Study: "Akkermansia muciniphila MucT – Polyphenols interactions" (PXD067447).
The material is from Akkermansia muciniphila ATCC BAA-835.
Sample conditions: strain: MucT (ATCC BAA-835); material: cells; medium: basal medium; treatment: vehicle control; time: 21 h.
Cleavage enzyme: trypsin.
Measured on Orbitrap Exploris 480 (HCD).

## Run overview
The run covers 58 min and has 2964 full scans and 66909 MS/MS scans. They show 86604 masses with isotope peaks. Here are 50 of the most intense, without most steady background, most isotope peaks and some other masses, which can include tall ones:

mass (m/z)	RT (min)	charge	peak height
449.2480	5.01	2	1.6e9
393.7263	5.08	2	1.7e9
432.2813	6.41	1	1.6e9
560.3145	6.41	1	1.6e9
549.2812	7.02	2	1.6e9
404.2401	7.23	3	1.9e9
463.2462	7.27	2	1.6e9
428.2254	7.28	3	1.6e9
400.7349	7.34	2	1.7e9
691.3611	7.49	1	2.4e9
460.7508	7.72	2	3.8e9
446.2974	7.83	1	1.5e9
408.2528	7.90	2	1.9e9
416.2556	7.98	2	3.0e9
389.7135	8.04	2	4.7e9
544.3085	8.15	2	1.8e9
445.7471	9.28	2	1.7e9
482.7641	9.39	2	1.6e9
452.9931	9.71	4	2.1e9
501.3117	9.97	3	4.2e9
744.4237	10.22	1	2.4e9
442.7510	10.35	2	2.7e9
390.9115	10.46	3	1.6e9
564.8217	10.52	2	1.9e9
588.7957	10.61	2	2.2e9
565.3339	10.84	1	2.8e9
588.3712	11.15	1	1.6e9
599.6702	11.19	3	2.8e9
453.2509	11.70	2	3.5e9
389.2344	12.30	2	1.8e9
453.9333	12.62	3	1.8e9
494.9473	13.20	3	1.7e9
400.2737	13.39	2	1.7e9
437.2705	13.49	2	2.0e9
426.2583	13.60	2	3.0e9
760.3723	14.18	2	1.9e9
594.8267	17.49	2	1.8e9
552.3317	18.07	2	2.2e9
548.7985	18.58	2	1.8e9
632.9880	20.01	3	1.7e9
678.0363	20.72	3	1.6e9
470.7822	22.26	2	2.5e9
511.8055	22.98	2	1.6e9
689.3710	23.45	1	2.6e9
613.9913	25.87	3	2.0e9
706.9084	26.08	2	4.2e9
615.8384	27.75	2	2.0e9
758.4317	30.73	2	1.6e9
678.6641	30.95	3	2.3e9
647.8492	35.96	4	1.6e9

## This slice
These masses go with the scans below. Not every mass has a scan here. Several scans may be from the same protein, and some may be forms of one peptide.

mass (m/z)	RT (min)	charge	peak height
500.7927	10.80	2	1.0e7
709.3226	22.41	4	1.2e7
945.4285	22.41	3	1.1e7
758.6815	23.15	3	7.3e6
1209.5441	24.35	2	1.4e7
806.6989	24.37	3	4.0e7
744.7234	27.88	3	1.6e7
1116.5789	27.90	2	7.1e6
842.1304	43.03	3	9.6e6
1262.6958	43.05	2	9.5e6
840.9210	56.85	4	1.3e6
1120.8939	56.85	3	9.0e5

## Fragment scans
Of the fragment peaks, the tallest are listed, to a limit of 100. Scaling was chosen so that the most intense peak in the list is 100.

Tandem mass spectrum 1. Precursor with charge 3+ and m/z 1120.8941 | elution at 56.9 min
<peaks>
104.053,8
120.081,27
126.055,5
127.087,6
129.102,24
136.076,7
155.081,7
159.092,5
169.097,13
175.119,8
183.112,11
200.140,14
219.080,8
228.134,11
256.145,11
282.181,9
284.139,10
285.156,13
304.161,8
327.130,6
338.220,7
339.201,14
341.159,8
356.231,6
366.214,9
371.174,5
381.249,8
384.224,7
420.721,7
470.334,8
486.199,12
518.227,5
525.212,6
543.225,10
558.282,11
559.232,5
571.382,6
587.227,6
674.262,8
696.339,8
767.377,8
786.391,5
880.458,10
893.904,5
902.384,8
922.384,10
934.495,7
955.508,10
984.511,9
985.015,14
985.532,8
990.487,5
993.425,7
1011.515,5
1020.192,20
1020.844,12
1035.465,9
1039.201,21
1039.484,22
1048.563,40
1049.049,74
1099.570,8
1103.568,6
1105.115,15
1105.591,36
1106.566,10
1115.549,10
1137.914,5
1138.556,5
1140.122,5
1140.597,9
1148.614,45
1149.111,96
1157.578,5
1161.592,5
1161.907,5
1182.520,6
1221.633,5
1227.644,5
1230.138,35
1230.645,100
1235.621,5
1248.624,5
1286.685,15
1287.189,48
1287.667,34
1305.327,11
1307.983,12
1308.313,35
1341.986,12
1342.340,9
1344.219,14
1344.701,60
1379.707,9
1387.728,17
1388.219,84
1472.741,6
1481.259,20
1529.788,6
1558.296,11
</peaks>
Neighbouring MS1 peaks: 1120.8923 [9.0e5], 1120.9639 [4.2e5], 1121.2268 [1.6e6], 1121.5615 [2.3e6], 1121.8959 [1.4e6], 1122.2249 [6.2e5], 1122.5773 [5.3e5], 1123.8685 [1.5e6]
Peak assignments: 175.119 y1 +R, 304.161 y2 +E, 420.721 y7²⁺, 1115.549 y10 +GFA, 558.282 y10²⁺, 984.511 y17²⁺, 1048.563 y19²⁺ +GA, 1148.614 y21²⁺ +SL, 1230.138 y22²⁺ +Y, 1286.685 y23²⁺ +L, 1344.219 y24²⁺ +D, 1387.728 y25²⁺ +S, 587.227 b5, 674.262 b6 +S, 902.384 b8 +DL, 1011.515 y18-NH3²⁺, 1221.633 y22-NH3²⁺, 219.080 a2, 559.232 a5, 341.159 internal GPW, 371.174 internal PWS, 486.199 internal PWSD, 104.053 Imm-M, 120.081 Imm-F, 136.076 Imm-Y, 159.092 Imm-W, 985.015 y17²⁺+i, 1149.111 y21²⁺+i, 1230.645 y22²⁺+i
Candidate peptides: {"DMGPWSDLYSLGATFYSLLKGFAPPRGEER": 0.90}
From: non-specific serine/threonine protein kinase (Amuc_1421, B2UKX1)

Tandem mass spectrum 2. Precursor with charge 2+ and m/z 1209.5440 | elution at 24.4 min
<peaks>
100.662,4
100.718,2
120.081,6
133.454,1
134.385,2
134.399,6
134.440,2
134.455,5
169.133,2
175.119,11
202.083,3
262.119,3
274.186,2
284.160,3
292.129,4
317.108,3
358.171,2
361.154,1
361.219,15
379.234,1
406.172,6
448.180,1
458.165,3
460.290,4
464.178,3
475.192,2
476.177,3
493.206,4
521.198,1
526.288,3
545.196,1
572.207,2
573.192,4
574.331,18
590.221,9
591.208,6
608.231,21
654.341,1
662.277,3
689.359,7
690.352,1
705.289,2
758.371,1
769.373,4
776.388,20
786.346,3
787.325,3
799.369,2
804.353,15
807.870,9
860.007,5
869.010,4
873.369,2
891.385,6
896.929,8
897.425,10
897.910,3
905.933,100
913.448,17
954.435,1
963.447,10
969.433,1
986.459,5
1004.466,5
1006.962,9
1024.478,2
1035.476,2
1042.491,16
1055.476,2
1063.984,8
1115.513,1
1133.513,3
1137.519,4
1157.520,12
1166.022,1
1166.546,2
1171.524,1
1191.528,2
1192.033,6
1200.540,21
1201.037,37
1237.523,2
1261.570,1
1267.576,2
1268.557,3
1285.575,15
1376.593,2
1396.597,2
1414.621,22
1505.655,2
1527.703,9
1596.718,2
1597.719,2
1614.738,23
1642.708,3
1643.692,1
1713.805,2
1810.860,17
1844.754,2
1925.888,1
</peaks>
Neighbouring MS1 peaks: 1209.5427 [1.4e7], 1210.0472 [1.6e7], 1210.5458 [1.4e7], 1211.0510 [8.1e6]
Peak assignments: 175.119 y1 +R, 274.186 y2 +V, 361.219 y3 +S, 460.290 y4 +V, 574.331 y5 +N, 689.359 y6 +D, 776.388 y7 +S, 913.448 y8 +H, 1042.491 y9 +E, 1157.520 y10 +D, 1285.575 y11 +Q, 1414.621 y12 +E, 1527.703 y13 +L, 1614.738 y14 +S, 807.870 y14²⁺, 1713.805 y15 +V, 1810.860 y16 +P, 905.933 y16²⁺, 1925.888 y17 +D, 963.447 y17²⁺, 1006.962 y18²⁺ +S, 1063.984 y19²⁺ +N, 1137.519 y20²⁺ +F, 1166.022 y21²⁺ +G, 292.129 b3 +SGF, 406.172 b4 +N, 493.206 b5 +S, 608.231 b6 +D, 705.289 b7 +P, 804.353 b8 +V, 891.385 b9 +S, 1004.466 b10 +L, 1133.513 b11 +E, 1261.570 b12 +Q, 1376.593 b13 +D, 1642.708 b15 +EH, 1844.754 b17 +SD, 1024.478 y9-H2O, 1267.576 y11-H2O, 1268.557 y11-NH3, 1396.597 y12-H2O, 1596.718 y14-H2O, 1597.719 y14-NH3, 896.929 y16-H2O²⁺, 897.425 y16-NH3²⁺, 954.435 y17-H2O²⁺, 1055.476 y19-NH3²⁺, 475.192 b5-H2O, 476.177 b5-NH3, 590.221 b6-H2O, 591.208 b6-NH3, 786.346 b8-H2O, 787.325 b8-NH3, 873.369 b9-H2O, 986.459 b10-H2O, 1200.540 precursor-H2O²⁺, 1201.037 precursor-NH3²⁺, 202.083 internal NS, 262.119 internal FN, 284.160 internal PVS, 317.108 internal NSD, 464.178 internal FNSD, 526.288 internal PVSLE, 120.081 Imm-F
Candidate peptides: {"SGFNSDPVSLEQDEHSDNVSVR": 0.99}
From: non-specific serine/threonine protein kinase (Amuc_1421, B2UKX1)

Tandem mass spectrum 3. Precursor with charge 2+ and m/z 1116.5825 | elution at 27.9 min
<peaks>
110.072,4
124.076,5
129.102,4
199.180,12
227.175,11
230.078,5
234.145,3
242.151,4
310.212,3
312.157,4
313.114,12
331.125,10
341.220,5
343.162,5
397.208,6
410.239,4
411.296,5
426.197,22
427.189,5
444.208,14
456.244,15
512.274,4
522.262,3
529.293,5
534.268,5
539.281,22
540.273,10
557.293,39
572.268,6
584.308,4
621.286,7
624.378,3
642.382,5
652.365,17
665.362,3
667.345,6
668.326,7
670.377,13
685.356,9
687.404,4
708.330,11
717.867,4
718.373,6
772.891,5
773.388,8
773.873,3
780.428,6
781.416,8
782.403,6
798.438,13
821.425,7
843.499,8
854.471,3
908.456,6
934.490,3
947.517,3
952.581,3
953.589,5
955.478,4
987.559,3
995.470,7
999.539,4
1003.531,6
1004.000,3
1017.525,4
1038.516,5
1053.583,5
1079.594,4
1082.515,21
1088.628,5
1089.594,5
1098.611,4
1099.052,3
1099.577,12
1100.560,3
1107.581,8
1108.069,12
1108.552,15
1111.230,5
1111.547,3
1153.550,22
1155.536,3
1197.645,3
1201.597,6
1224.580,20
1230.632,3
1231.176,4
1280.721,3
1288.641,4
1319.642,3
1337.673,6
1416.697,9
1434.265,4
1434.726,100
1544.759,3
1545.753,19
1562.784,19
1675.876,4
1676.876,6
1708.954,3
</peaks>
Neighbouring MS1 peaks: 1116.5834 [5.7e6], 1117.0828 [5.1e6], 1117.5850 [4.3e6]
Peak assignments: 234.145 y2 +SK, 397.208 y3 +Y, 534.268 y4 +H, 708.330 y6 +SS, 821.425 y7 +L, 908.456 y8 +S, 995.470 y9 +S, 1082.515 y10 +S, 1153.550 y11 +A, 1224.580 y12 +A, 1337.673 y13 +L, 1434.726 y14 +P, 717.867 y14²⁺, 1562.784 y15 +Q, 1675.876 y16 +I, 227.175 b2 +LI, 341.220 b3 +N, 456.244 b4 +D, 557.293 b5 +T, 670.377 b6 +I, 798.438 b7 +Q, 129.102 y1-H2O, 1416.697 y14-H2O, 1544.759 y15-H2O, 1545.753 y15-NH3, 772.891 y15-H2O²⁺, 773.388 y15-NH3²⁺, 539.281 b5-H2O, 540.273 b5-NH3, 652.365 b6-H2O, 780.428 b7-H2O, 781.416 b7-NH3, 199.180 a2, 642.382 a6, 1107.581 precursor-H2O²⁺, 1108.069 precursor-NH3²⁺, 230.078 internal ND, 242.151 internal IQ, 313.114 internal NDT-H2O, 331.125 internal NDT, 343.162 internal IND, 410.239 internal QPLA, 444.208 internal INDT, 110.072 Imm-H, 718.373 y14²⁺+i, 1676.876 y16+i
Candidate peptides: {"LINDTIQPLAASSSLSSHYSK": 0.99}
From: non-specific serine/threonine protein kinase (Amuc_1421, B2UKX1)

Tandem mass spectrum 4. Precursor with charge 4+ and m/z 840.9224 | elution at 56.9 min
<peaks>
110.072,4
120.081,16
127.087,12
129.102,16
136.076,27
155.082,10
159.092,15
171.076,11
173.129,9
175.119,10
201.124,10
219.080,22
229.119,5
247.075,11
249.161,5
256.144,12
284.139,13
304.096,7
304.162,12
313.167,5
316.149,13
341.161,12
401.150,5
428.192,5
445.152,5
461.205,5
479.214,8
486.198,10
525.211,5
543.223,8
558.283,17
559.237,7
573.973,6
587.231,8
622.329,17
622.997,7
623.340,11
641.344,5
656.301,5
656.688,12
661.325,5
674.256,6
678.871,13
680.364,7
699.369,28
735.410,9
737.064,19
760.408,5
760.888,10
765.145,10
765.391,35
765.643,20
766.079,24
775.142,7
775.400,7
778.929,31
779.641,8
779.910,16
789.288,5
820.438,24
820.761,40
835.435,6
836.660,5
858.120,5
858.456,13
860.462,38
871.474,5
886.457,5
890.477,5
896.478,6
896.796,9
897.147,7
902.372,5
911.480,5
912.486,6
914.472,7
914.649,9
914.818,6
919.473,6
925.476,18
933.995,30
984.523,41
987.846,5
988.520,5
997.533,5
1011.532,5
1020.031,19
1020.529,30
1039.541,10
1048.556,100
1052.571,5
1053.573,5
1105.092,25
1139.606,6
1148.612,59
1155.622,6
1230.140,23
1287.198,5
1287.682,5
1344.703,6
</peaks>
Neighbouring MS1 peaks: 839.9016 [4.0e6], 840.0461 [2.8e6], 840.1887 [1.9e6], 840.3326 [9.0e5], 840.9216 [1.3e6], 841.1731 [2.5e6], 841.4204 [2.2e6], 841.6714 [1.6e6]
Same neutral mass as scan 1, at another charge and at about the same time. The peaks in common include scan 1's b8, y1, y2, y10²⁺, y17²⁺, y19²⁺, y21²⁺ and y22²⁺.
Peak assignments: 175.119 y1 +R, 304.162 y2 +E, 911.480 y8, 558.283 y10²⁺ +GF, 622.329 y11²⁺ +K, 678.871 y12²⁺ +L, 735.410 y13²⁺ +L, 778.929 y14²⁺ +S, 860.462 y15²⁺ +Y, 573.973 y15³⁺, 933.995 y16²⁺ +F, 622.997 y16³⁺, 984.523 y17²⁺ +T, 656.688 y17³⁺, 1020.031 y18²⁺ +A, 680.364 y18³⁺, 1048.556 y19²⁺ +G, 699.369 y19³⁺, 1105.092 y20²⁺ +L, 737.064 y20³⁺, 1148.612 y21²⁺ +S, 766.079 y21³⁺, 1230.140 y22²⁺ +Y, 820.438 y22³⁺, 858.120 y23³⁺ +L, 896.478 y24³⁺ +D, 925.476 y25³⁺ +S, 765.145 y27⁴⁺ +PW, 247.075 b2 +DM, 304.096 b3 +G, 401.150 b4 +P, 587.231 b5 +W, 674.256 b6 +S, 789.288 b7 +D, 902.372 b8 +L, 1011.532 y18-NH3²⁺, 1039.541 y19-H2O²⁺, 1139.606 y21-H2O²⁺, 219.080 a2, 559.237 a5, 836.660 precursor-NH3⁴⁺, 127.087 internal GP-CO, 155.082 internal GP, 173.129 internal SL-CO, 201.124 internal SL, 229.119 internal DL, 256.144 internal PW-CO, 284.139 internal PW, 316.149 internal SDL, 341.161 internal GPW, 428.192 internal GPWS, 479.214 internal SDLY, 486.198 internal PWSD, 120.081 Imm-F, 136.076 Imm-Y, 159.092 Imm-W, 765.391 y27⁴⁺+i, 765.643 y27⁴⁺+2i, 858.456 y23³⁺+i, 912.486 y8+i, 1020.529 y18²⁺+i
Candidate peptides: {"DMGPWSDLYSLGATFYSLLKGFAPPRGEER": 0.90}
From: non-specific serine/threonine protein kinase (Amuc_1421, B2UKX1)

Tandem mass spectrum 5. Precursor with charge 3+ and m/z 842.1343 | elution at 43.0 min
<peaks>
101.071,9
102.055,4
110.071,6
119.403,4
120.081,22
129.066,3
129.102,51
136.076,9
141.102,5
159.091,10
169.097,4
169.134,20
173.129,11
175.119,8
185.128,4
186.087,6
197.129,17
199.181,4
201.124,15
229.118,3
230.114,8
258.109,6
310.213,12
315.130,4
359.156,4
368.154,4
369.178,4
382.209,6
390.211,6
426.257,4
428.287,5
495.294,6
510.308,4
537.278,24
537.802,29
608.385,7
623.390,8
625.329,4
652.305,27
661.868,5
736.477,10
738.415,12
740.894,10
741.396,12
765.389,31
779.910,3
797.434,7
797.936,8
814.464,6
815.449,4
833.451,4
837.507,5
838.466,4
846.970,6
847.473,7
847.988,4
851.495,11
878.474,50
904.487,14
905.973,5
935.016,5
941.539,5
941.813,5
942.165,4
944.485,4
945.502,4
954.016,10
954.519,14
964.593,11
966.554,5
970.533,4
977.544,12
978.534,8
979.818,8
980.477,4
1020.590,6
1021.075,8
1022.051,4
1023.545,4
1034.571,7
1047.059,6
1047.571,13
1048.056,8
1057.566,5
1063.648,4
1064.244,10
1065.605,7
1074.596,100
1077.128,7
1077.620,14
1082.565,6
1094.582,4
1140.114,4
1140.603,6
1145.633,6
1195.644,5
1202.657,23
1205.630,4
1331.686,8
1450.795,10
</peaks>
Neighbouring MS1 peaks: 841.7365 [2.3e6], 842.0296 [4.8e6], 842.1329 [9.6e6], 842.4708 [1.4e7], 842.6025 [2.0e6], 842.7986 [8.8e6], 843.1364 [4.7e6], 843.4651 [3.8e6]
Peak assignments: 175.119 y1 +R, 390.211 y4 +GAS, 537.278 y5 +F, 652.305 y6 +D, 765.389 y7 +I, 878.474 y8 +L, 977.544 y9 +V, 1074.596 y10 +P, 537.802 y10²⁺, 1145.633 y11 +A, 1202.657 y12 +G, 1331.686 y13 +E, 229.118 b2 +DI, 625.329 b6, 738.415 b7 +I, 851.495 b8 +L, 426.257 b8²⁺, 964.593 b9 +L, 661.868 b12²⁺ +TQE, 1450.795 b14 +GA, 1057.566 y10-NH3, 941.539 y18-H2O²⁺, 1140.114 y22-NH3²⁺, 815.449 b16-NH3²⁺, 201.124 a2, 129.066 internal GA, 141.102 internal AP-CO, 169.097 internal AP, 169.134 internal PV-CO, 197.129 internal PV, 230.114 internal TQ, 258.109 internal QE, 310.213 internal PVL, 315.130 internal QEG, 359.156 internal TQE, 382.209 internal PGNI, 495.294 internal PGNIL, 101.071 Imm-Q, 102.055 Imm-E, 120.081 Imm-F
Candidate peptides: {"DIKPGNILLTQEGAPVLIDFGASR": 0.99}
From: non-specific serine/threonine protein kinase (Amuc_1421, B2UKX1)

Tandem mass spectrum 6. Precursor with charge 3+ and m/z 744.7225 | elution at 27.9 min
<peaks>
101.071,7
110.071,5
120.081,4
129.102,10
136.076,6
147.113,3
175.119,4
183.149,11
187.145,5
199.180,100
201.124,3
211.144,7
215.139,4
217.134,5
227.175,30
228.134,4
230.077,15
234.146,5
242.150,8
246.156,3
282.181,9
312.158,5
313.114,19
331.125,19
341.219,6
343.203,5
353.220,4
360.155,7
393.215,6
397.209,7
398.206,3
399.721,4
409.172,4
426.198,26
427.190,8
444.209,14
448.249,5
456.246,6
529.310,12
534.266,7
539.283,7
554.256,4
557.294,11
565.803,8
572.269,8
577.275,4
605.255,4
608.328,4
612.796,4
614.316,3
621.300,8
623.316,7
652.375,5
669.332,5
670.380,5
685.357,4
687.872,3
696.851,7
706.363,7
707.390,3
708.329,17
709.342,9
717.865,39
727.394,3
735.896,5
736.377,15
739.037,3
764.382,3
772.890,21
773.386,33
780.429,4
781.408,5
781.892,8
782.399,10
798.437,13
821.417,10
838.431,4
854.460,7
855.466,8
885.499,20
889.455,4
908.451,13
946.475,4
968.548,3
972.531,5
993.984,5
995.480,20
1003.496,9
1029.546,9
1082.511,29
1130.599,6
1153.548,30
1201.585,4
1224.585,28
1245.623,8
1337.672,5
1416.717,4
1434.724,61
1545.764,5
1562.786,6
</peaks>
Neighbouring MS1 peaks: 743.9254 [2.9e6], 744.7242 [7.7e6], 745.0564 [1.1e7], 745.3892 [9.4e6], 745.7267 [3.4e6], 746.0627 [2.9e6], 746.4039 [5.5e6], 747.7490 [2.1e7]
Same neutral mass as scan 3, in a different charge state and at about the same time. Recurring here: scan 3's y9, y10, y11, y12, y13, y14, y14²⁺ and y15.
Peak assignments: 147.113 y1 +K, 234.146 y2 +S, 397.209 y3 +Y, 534.266 y4 +H, 621.300 y5 +S, 708.329 y6 +S, 821.417 y7 +L, 908.451 y8 +S, 995.480 y9 +S, 1082.511 y10 +S, 1153.548 y11 +A, 577.275 y11²⁺, 1224.585 y12 +A, 612.796 y12²⁺, 1337.672 y13 +L, 1434.724 y14 +P, 717.865 y14²⁺, 1562.786 y15 +Q, 781.892 y15²⁺, 838.431 y16²⁺ +I, 946.475 y18²⁺ +DT, 1003.496 y19²⁺ +N, 669.332 y19³⁺, 227.175 b2 +LI, 341.219 b3 +N, 456.246 b4 +D, 557.294 b5 +T, 670.380 b6 +I, 798.437 b7 +Q, 129.102 y1-H2O, 1416.717 y14-H2O, 1545.764 y15-NH3, 772.890 y15-H2O²⁺, 773.386 y15-NH3²⁺, 539.283 b5-H2O, 780.429 b7-H2O, 781.408 b7-NH3, 199.180 a2, 183.149 internal PL-CO, 187.145 internal TI-CO, 201.124 internal SL, 211.144 internal PL, 215.139 internal TI, 228.134 internal IN, 230.077 internal ND, 242.150 internal IQ, 282.181 internal PLA, 313.114 internal NDT-H2O, 331.125 internal NDT, 353.220 internal PLAA, 444.209 internal INDT, 101.071 Imm-Q, 110.071 Imm-H, 136.076 Imm-Y, 782.399 y15²⁺+i
Candidate peptides: {"LINDTIQPLAASSSLSSHYSK": 0.99}
From: non-specific serine/threonine protein kinase (Amuc_1421, B2UKX1)

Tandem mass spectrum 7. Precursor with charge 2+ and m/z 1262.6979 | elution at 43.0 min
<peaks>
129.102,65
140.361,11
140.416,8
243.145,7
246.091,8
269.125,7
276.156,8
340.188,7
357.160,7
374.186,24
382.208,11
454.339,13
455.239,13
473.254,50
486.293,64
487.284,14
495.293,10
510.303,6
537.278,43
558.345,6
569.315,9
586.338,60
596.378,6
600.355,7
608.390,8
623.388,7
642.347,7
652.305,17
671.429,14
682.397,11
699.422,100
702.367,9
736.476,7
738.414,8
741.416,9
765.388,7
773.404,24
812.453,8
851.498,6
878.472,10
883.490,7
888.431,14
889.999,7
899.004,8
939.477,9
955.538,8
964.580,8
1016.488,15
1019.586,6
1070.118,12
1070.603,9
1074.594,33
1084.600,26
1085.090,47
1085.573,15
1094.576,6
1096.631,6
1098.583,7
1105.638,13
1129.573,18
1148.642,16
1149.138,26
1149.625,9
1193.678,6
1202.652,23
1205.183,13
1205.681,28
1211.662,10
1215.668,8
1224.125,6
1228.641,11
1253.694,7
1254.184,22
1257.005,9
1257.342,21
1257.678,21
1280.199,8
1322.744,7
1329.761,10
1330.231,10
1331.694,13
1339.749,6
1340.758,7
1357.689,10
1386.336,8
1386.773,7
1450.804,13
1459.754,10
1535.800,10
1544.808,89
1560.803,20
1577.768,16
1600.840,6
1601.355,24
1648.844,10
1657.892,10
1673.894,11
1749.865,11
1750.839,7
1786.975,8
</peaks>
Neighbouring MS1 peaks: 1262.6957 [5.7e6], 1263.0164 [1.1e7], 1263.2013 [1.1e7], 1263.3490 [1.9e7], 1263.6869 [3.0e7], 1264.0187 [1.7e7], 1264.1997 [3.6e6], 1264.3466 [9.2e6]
The same neutral mass as scan 5, at another charge and at about the same time. Shared peaks include that scan's b9, y5, y6, y7, y8, y10, y12 and y13.
Peak assignments: 537.278 y5, 652.305 y6 +D, 765.388 y7 +I, 878.472 y8 +L, 1074.594 y10 +PV, 1202.652 y12 +GA, 1331.694 y13 +E, 1459.754 y14 +Q, 1560.803 y15 +T, 1673.894 y16 +L, 1786.975 y17 +L, 1148.642 y22²⁺, 1205.183 y23²⁺ +I, 738.414 b7, 851.498 b8 +L, 964.580 b9 +L, 340.188 b3-NH3, 1253.694 precursor-H2O²⁺, 1254.184 precursor-NH3²⁺, 269.125 internal PGN, 382.208 internal PGNI, 495.293 internal PGNIL, 1149.138 y22²⁺+i, 1205.681 y23²⁺+i
Candidate peptides: {"DIKPGNILLTQEGAPVLIDFGASR": 0.99}
From: non-specific serine/threonine protein kinase (Amuc_1421, B2UKX1)
Probable second peptide in the scan: MNKVLIPTKLSDVAANTLKTAGYEVIQDADTPLEK, charge 3, m/z 1263.01; its peaks: 246.091 b2, 276.156 y2, 374.186 b3, 473.254 b4, 486.293 y4, 586.338 b5, 699.422 b6, 702.367 y6, 773.404 y7, 888.431 y8, 1016.488 y9, 1129.573 y10, 1228.641 y11, 1340.758 b12, 1357.689 y12, 1577.768 y14, 1749.865 y16

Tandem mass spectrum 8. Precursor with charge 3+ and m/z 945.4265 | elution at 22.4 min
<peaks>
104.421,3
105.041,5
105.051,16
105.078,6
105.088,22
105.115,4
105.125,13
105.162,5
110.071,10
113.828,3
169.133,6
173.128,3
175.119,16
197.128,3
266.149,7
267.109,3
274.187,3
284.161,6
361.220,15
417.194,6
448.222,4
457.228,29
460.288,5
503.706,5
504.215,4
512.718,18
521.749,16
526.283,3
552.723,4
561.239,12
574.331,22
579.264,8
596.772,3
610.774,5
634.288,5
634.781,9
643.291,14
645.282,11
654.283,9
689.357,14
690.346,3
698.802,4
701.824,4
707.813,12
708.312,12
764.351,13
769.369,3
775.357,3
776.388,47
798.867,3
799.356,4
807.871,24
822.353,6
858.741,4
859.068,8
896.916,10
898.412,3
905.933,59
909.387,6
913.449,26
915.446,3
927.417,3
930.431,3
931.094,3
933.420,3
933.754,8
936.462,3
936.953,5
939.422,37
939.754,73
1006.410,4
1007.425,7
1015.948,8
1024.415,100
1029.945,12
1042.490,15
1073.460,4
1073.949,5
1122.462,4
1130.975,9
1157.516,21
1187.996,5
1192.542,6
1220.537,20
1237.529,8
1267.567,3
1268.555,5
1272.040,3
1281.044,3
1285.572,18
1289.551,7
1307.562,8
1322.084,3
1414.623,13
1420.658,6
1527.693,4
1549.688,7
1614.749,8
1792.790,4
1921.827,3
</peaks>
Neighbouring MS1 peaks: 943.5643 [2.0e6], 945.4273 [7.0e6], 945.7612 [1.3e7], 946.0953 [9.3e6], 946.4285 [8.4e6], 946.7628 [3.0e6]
Against scan 2, this peptide measures about 416.18 Da heavier. The peaks in common include that scan's y9, y10, y11, y12, y13, y14, y14²⁺ and y16²⁺. Shifted by that mass: that scan's b3 to 708.312 (b6 here), b4 to 822.353 (b7 here), b5 to 909.387 (b8 here), b6 to 1024.415 (b9 here), b8 to 1220.537 (b11 here).
Peak assignments: 175.119 y1 +R, 274.187 y2 +V, 361.220 y3 +S, 460.288 y4 +V, 574.331 y5 +N, 689.357 y6 +D, 776.388 y7 +S, 913.449 y8 +H, 457.228 y8²⁺, 1042.490 y9 +E, 521.749 y9²⁺, 1157.516 y10 +D, 579.264 y10²⁺, 1285.572 y11 +Q, 643.291 y11²⁺, 1414.623 y12 +E, 707.813 y12²⁺, 1527.693 y13 +L, 764.351 y13²⁺, 1614.749 y14 +S, 807.871 y14²⁺, 905.933 y16²⁺ +PV, 417.194 b3 +MER, 561.239 b5 +SG, 708.312 b6 +F, 822.353 b7 +N, 909.387 b8 +S, 1024.415 b9 +D, 1220.537 b11 +PV, 610.774 b11²⁺, 1307.562 b12 +S, 654.283 b12²⁺, 1420.658 b13 +L, 1549.688 b14 +E, 775.357 b14²⁺, 1792.790 b16 +QD, 1921.827 b17 +E, 1029.945 b18²⁺ +H, 1073.460 b19²⁺ +S, 1130.975 b20²⁺ +D, 1187.996 b21²⁺ +N, 1237.529 b22²⁺ +V, 1281.044 b23²⁺ +S, 448.222 y8-H2O²⁺, 1267.567 y11-H2O, 1268.555 y11-NH3, 634.288 y11-H2O²⁺, 634.781 y11-NH3²⁺, 698.802 y12-H2O²⁺, 798.867 y14-H2O²⁺, 799.356 y14-NH3²⁺, 1006.410 b9-H2O, 503.706 b9-H2O²⁺, 552.723 b10-NH3²⁺, 1289.551 b12-H2O, 645.282 b12-H2O²⁺, 701.824 b13-H2O²⁺, 1122.462 b20-NH3²⁺, 1272.040 b23-H2O²⁺, 1192.542 a11, 939.422 precursor-H2O³⁺, 939.754 precursor-NH3³⁺, 169.133 internal PV-CO, 197.128 internal PV, 266.149 internal PVS-H2O, 267.109 internal EH, 284.161 internal PVS, 526.283 internal PVSLE, 110.071 Imm-H
Candidate peptides: {"MERSGFNSDPVSLEQDEHSDNVSVR": 0.99}
From: non-specific serine/threonine protein kinase (Amuc_1421, B2UKX1)

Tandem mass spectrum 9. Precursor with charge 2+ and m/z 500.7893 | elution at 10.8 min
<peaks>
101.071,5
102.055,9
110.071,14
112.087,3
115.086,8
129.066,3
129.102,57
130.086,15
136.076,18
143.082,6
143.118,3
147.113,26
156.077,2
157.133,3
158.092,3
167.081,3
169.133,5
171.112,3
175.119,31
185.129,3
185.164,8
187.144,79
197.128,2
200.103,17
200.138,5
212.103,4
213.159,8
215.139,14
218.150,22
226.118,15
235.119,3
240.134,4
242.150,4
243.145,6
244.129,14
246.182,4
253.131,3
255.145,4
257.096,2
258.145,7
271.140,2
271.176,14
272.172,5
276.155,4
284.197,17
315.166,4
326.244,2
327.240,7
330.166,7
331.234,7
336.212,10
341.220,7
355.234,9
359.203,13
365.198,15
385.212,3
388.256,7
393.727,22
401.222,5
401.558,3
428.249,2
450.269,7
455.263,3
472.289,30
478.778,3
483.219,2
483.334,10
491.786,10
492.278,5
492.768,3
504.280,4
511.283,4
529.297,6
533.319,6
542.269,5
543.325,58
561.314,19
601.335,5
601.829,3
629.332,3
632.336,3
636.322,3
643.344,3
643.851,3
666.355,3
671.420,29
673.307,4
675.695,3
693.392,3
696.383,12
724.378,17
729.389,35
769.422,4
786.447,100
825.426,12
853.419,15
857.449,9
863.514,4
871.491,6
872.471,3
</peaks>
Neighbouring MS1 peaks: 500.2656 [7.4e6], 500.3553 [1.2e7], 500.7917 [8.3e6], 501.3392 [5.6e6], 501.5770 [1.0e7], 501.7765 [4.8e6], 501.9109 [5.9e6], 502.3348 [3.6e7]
Peak assignments: 175.119 y1 +R, 272.172 y2 +P, 359.203 y3 +S, 472.289 y4 +L, 543.325 y5 +A, 671.420 y6 +K, 336.212 y6²⁺, 786.447 y7 +D, 393.727 y7²⁺, 450.269 y8²⁺ +I, 215.139 b2 +TI, 330.166 b3 +D, 529.297 b5 +KA, 158.092 y1-NH3, 255.145 y2-NH3, 455.263 y4-NH3, 769.422 y7-NH3, 385.212 y7-NH3²⁺, 197.128 b2-H2O, 511.283 b5-H2O, 187.144 a2, 491.786 precursor-H2O²⁺, 492.278 precursor-NH3²⁺, 157.133 internal AL-CO, 185.129 internal AL, 200.138 internal KA, 244.129 internal DK, 315.166 internal DKA, 428.249 internal IDKA, 112.087 Imm-R-NH3
Candidate peptides: {"TIDKALSPR": 0.90}
From: non-specific serine/threonine protein kinase (Amuc_1421, B2UKX1)
Probable second peptide in the scan: AAGAPQESLR, charge 2, m/z 500.27; its peaks: 143.082 b2, 200.103 b3, 271.140 b4, 504.280 y4, 632.336 y5, 729.389 y6, 857.449 y8

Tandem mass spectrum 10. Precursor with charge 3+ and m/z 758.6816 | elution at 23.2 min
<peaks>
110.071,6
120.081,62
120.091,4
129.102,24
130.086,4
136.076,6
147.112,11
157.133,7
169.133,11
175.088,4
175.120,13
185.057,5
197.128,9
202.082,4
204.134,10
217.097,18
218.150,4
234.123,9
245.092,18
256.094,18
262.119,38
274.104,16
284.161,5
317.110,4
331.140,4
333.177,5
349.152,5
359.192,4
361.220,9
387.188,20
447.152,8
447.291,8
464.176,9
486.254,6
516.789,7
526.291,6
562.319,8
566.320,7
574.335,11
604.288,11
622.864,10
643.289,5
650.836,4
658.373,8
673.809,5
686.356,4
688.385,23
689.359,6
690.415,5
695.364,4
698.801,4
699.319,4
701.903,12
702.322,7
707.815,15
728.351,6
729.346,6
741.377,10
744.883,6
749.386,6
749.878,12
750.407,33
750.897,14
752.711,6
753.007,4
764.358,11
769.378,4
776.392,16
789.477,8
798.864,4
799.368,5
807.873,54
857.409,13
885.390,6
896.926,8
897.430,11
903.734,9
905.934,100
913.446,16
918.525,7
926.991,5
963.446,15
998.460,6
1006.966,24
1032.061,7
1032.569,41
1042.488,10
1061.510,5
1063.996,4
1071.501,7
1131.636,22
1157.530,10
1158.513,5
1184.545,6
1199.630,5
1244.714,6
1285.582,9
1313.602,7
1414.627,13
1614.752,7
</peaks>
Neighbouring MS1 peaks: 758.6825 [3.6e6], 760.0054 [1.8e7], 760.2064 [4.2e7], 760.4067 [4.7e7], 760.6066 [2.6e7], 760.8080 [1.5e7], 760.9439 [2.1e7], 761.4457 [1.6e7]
Against scan 2, this peptide measures about 144.05 Da lighter. Recurring here: scan 2's y11, y12, y14, y14²⁺, y16²⁺, y17²⁺, y18²⁺ and y19²⁺. Moved by the same mass: that scan's b4 to 262.119 (b2 here), b5 to 349.152 (b3 here), b6 to 464.176 (b4 here).
Peak assignments: 175.120 y1 +R, 361.220 y3 +SV, 574.335 y5 +NV, 689.359 y6 +D, 776.392 y7 +S, 913.446 y8 +H, 1042.488 y9 +E, 1157.530 y10 +D, 1285.582 y11 +Q, 643.289 y11²⁺, 1414.627 y12 +E, 707.815 y12²⁺, 764.358 y13²⁺ +L, 1614.752 y14 +S, 807.873 y14²⁺, 857.409 y15²⁺ +V, 905.934 y16²⁺ +P, 963.446 y17²⁺ +D, 1006.966 y18²⁺ +S, 1063.996 y19²⁺ +N, 262.119 b2 +FN, 349.152 b3 +S, 464.176 b4 +D, 698.801 y12-H2O²⁺, 798.864 y14-H2O²⁺, 799.368 y14-NH3²⁺, 896.926 y16-H2O²⁺, 897.430 y16-NH3²⁺, 998.460 y18-NH3²⁺, 245.092 b2-NH3, 331.140 b3-H2O, 447.152 b4-NH3, 234.123 a2, 753.007 precursor-NH3³⁺, 169.133 internal PV-CO, 197.128 internal PV, 202.082 internal NS, 284.161 internal PVS, 317.110 internal NSD, 526.291 internal PVSLE, 110.071 Imm-H, 120.081 Imm-F
Candidate peptides: {"FNSDPVSLEQDEHSDNVSVR": 0.99}
From: non-specific serine/threonine protein kinase (Amuc_1421, B2UKX1)

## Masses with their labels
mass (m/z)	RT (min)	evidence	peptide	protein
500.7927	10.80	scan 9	TIDKALSPR	non-specific serine/threonine protein kinase (B2UKX1)
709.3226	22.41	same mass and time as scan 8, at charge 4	MERSGFNSDPVSLEQDEHSDNVSVR	non-specific serine/threonine protein kinase (B2UKX1)
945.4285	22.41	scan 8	MERSGFNSDPVSLEQDEHSDNVSVR	non-specific serine/threonine protein kinase (B2UKX1)
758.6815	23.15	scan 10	FNSDPVSLEQDEHSDNVSVR	non-specific serine/threonine protein kinase (B2UKX1)
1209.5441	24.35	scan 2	SGFNSDPVSLEQDEHSDNVSVR	non-specific serine/threonine protein kinase (B2UKX1)
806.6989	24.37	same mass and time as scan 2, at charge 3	SGFNSDPVSLEQDEHSDNVSVR	non-specific serine/threonine protein kinase (B2UKX1)
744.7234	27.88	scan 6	LINDTIQPLAASSSLSSHYSK	non-specific serine/threonine protein kinase (B2UKX1)
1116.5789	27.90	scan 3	LINDTIQPLAASSSLSSHYSK	non-specific serine/threonine protein kinase (B2UKX1)
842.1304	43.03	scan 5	DIKPGNILLTQEGAPVLIDFGASR	non-specific serine/threonine protein kinase (B2UKX1)
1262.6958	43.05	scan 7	DIKPGNILLTQEGAPVLIDFGASR	non-specific serine/threonine protein kinase (B2UKX1)
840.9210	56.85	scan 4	DMGPWSDLYSLGATFYSLLKGFAPPRGEER	non-specific serine/threonine protein kinase (B2UKX1)
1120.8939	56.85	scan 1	DMGPWSDLYSLGATFYSLLKGFAPPRGEER	non-specific serine/threonine protein kinase (B2UKX1)

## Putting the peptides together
- Scans 1, 2, 3, 4, 5, 6, 7, 8, 9 and 10: 7 peptides of non-specific serine/threonine protein kinase (Amuc_1421, B2UKX1). These scans cover residues 1-25, 201-224, 251-301 and 306-314 of its 871 residues.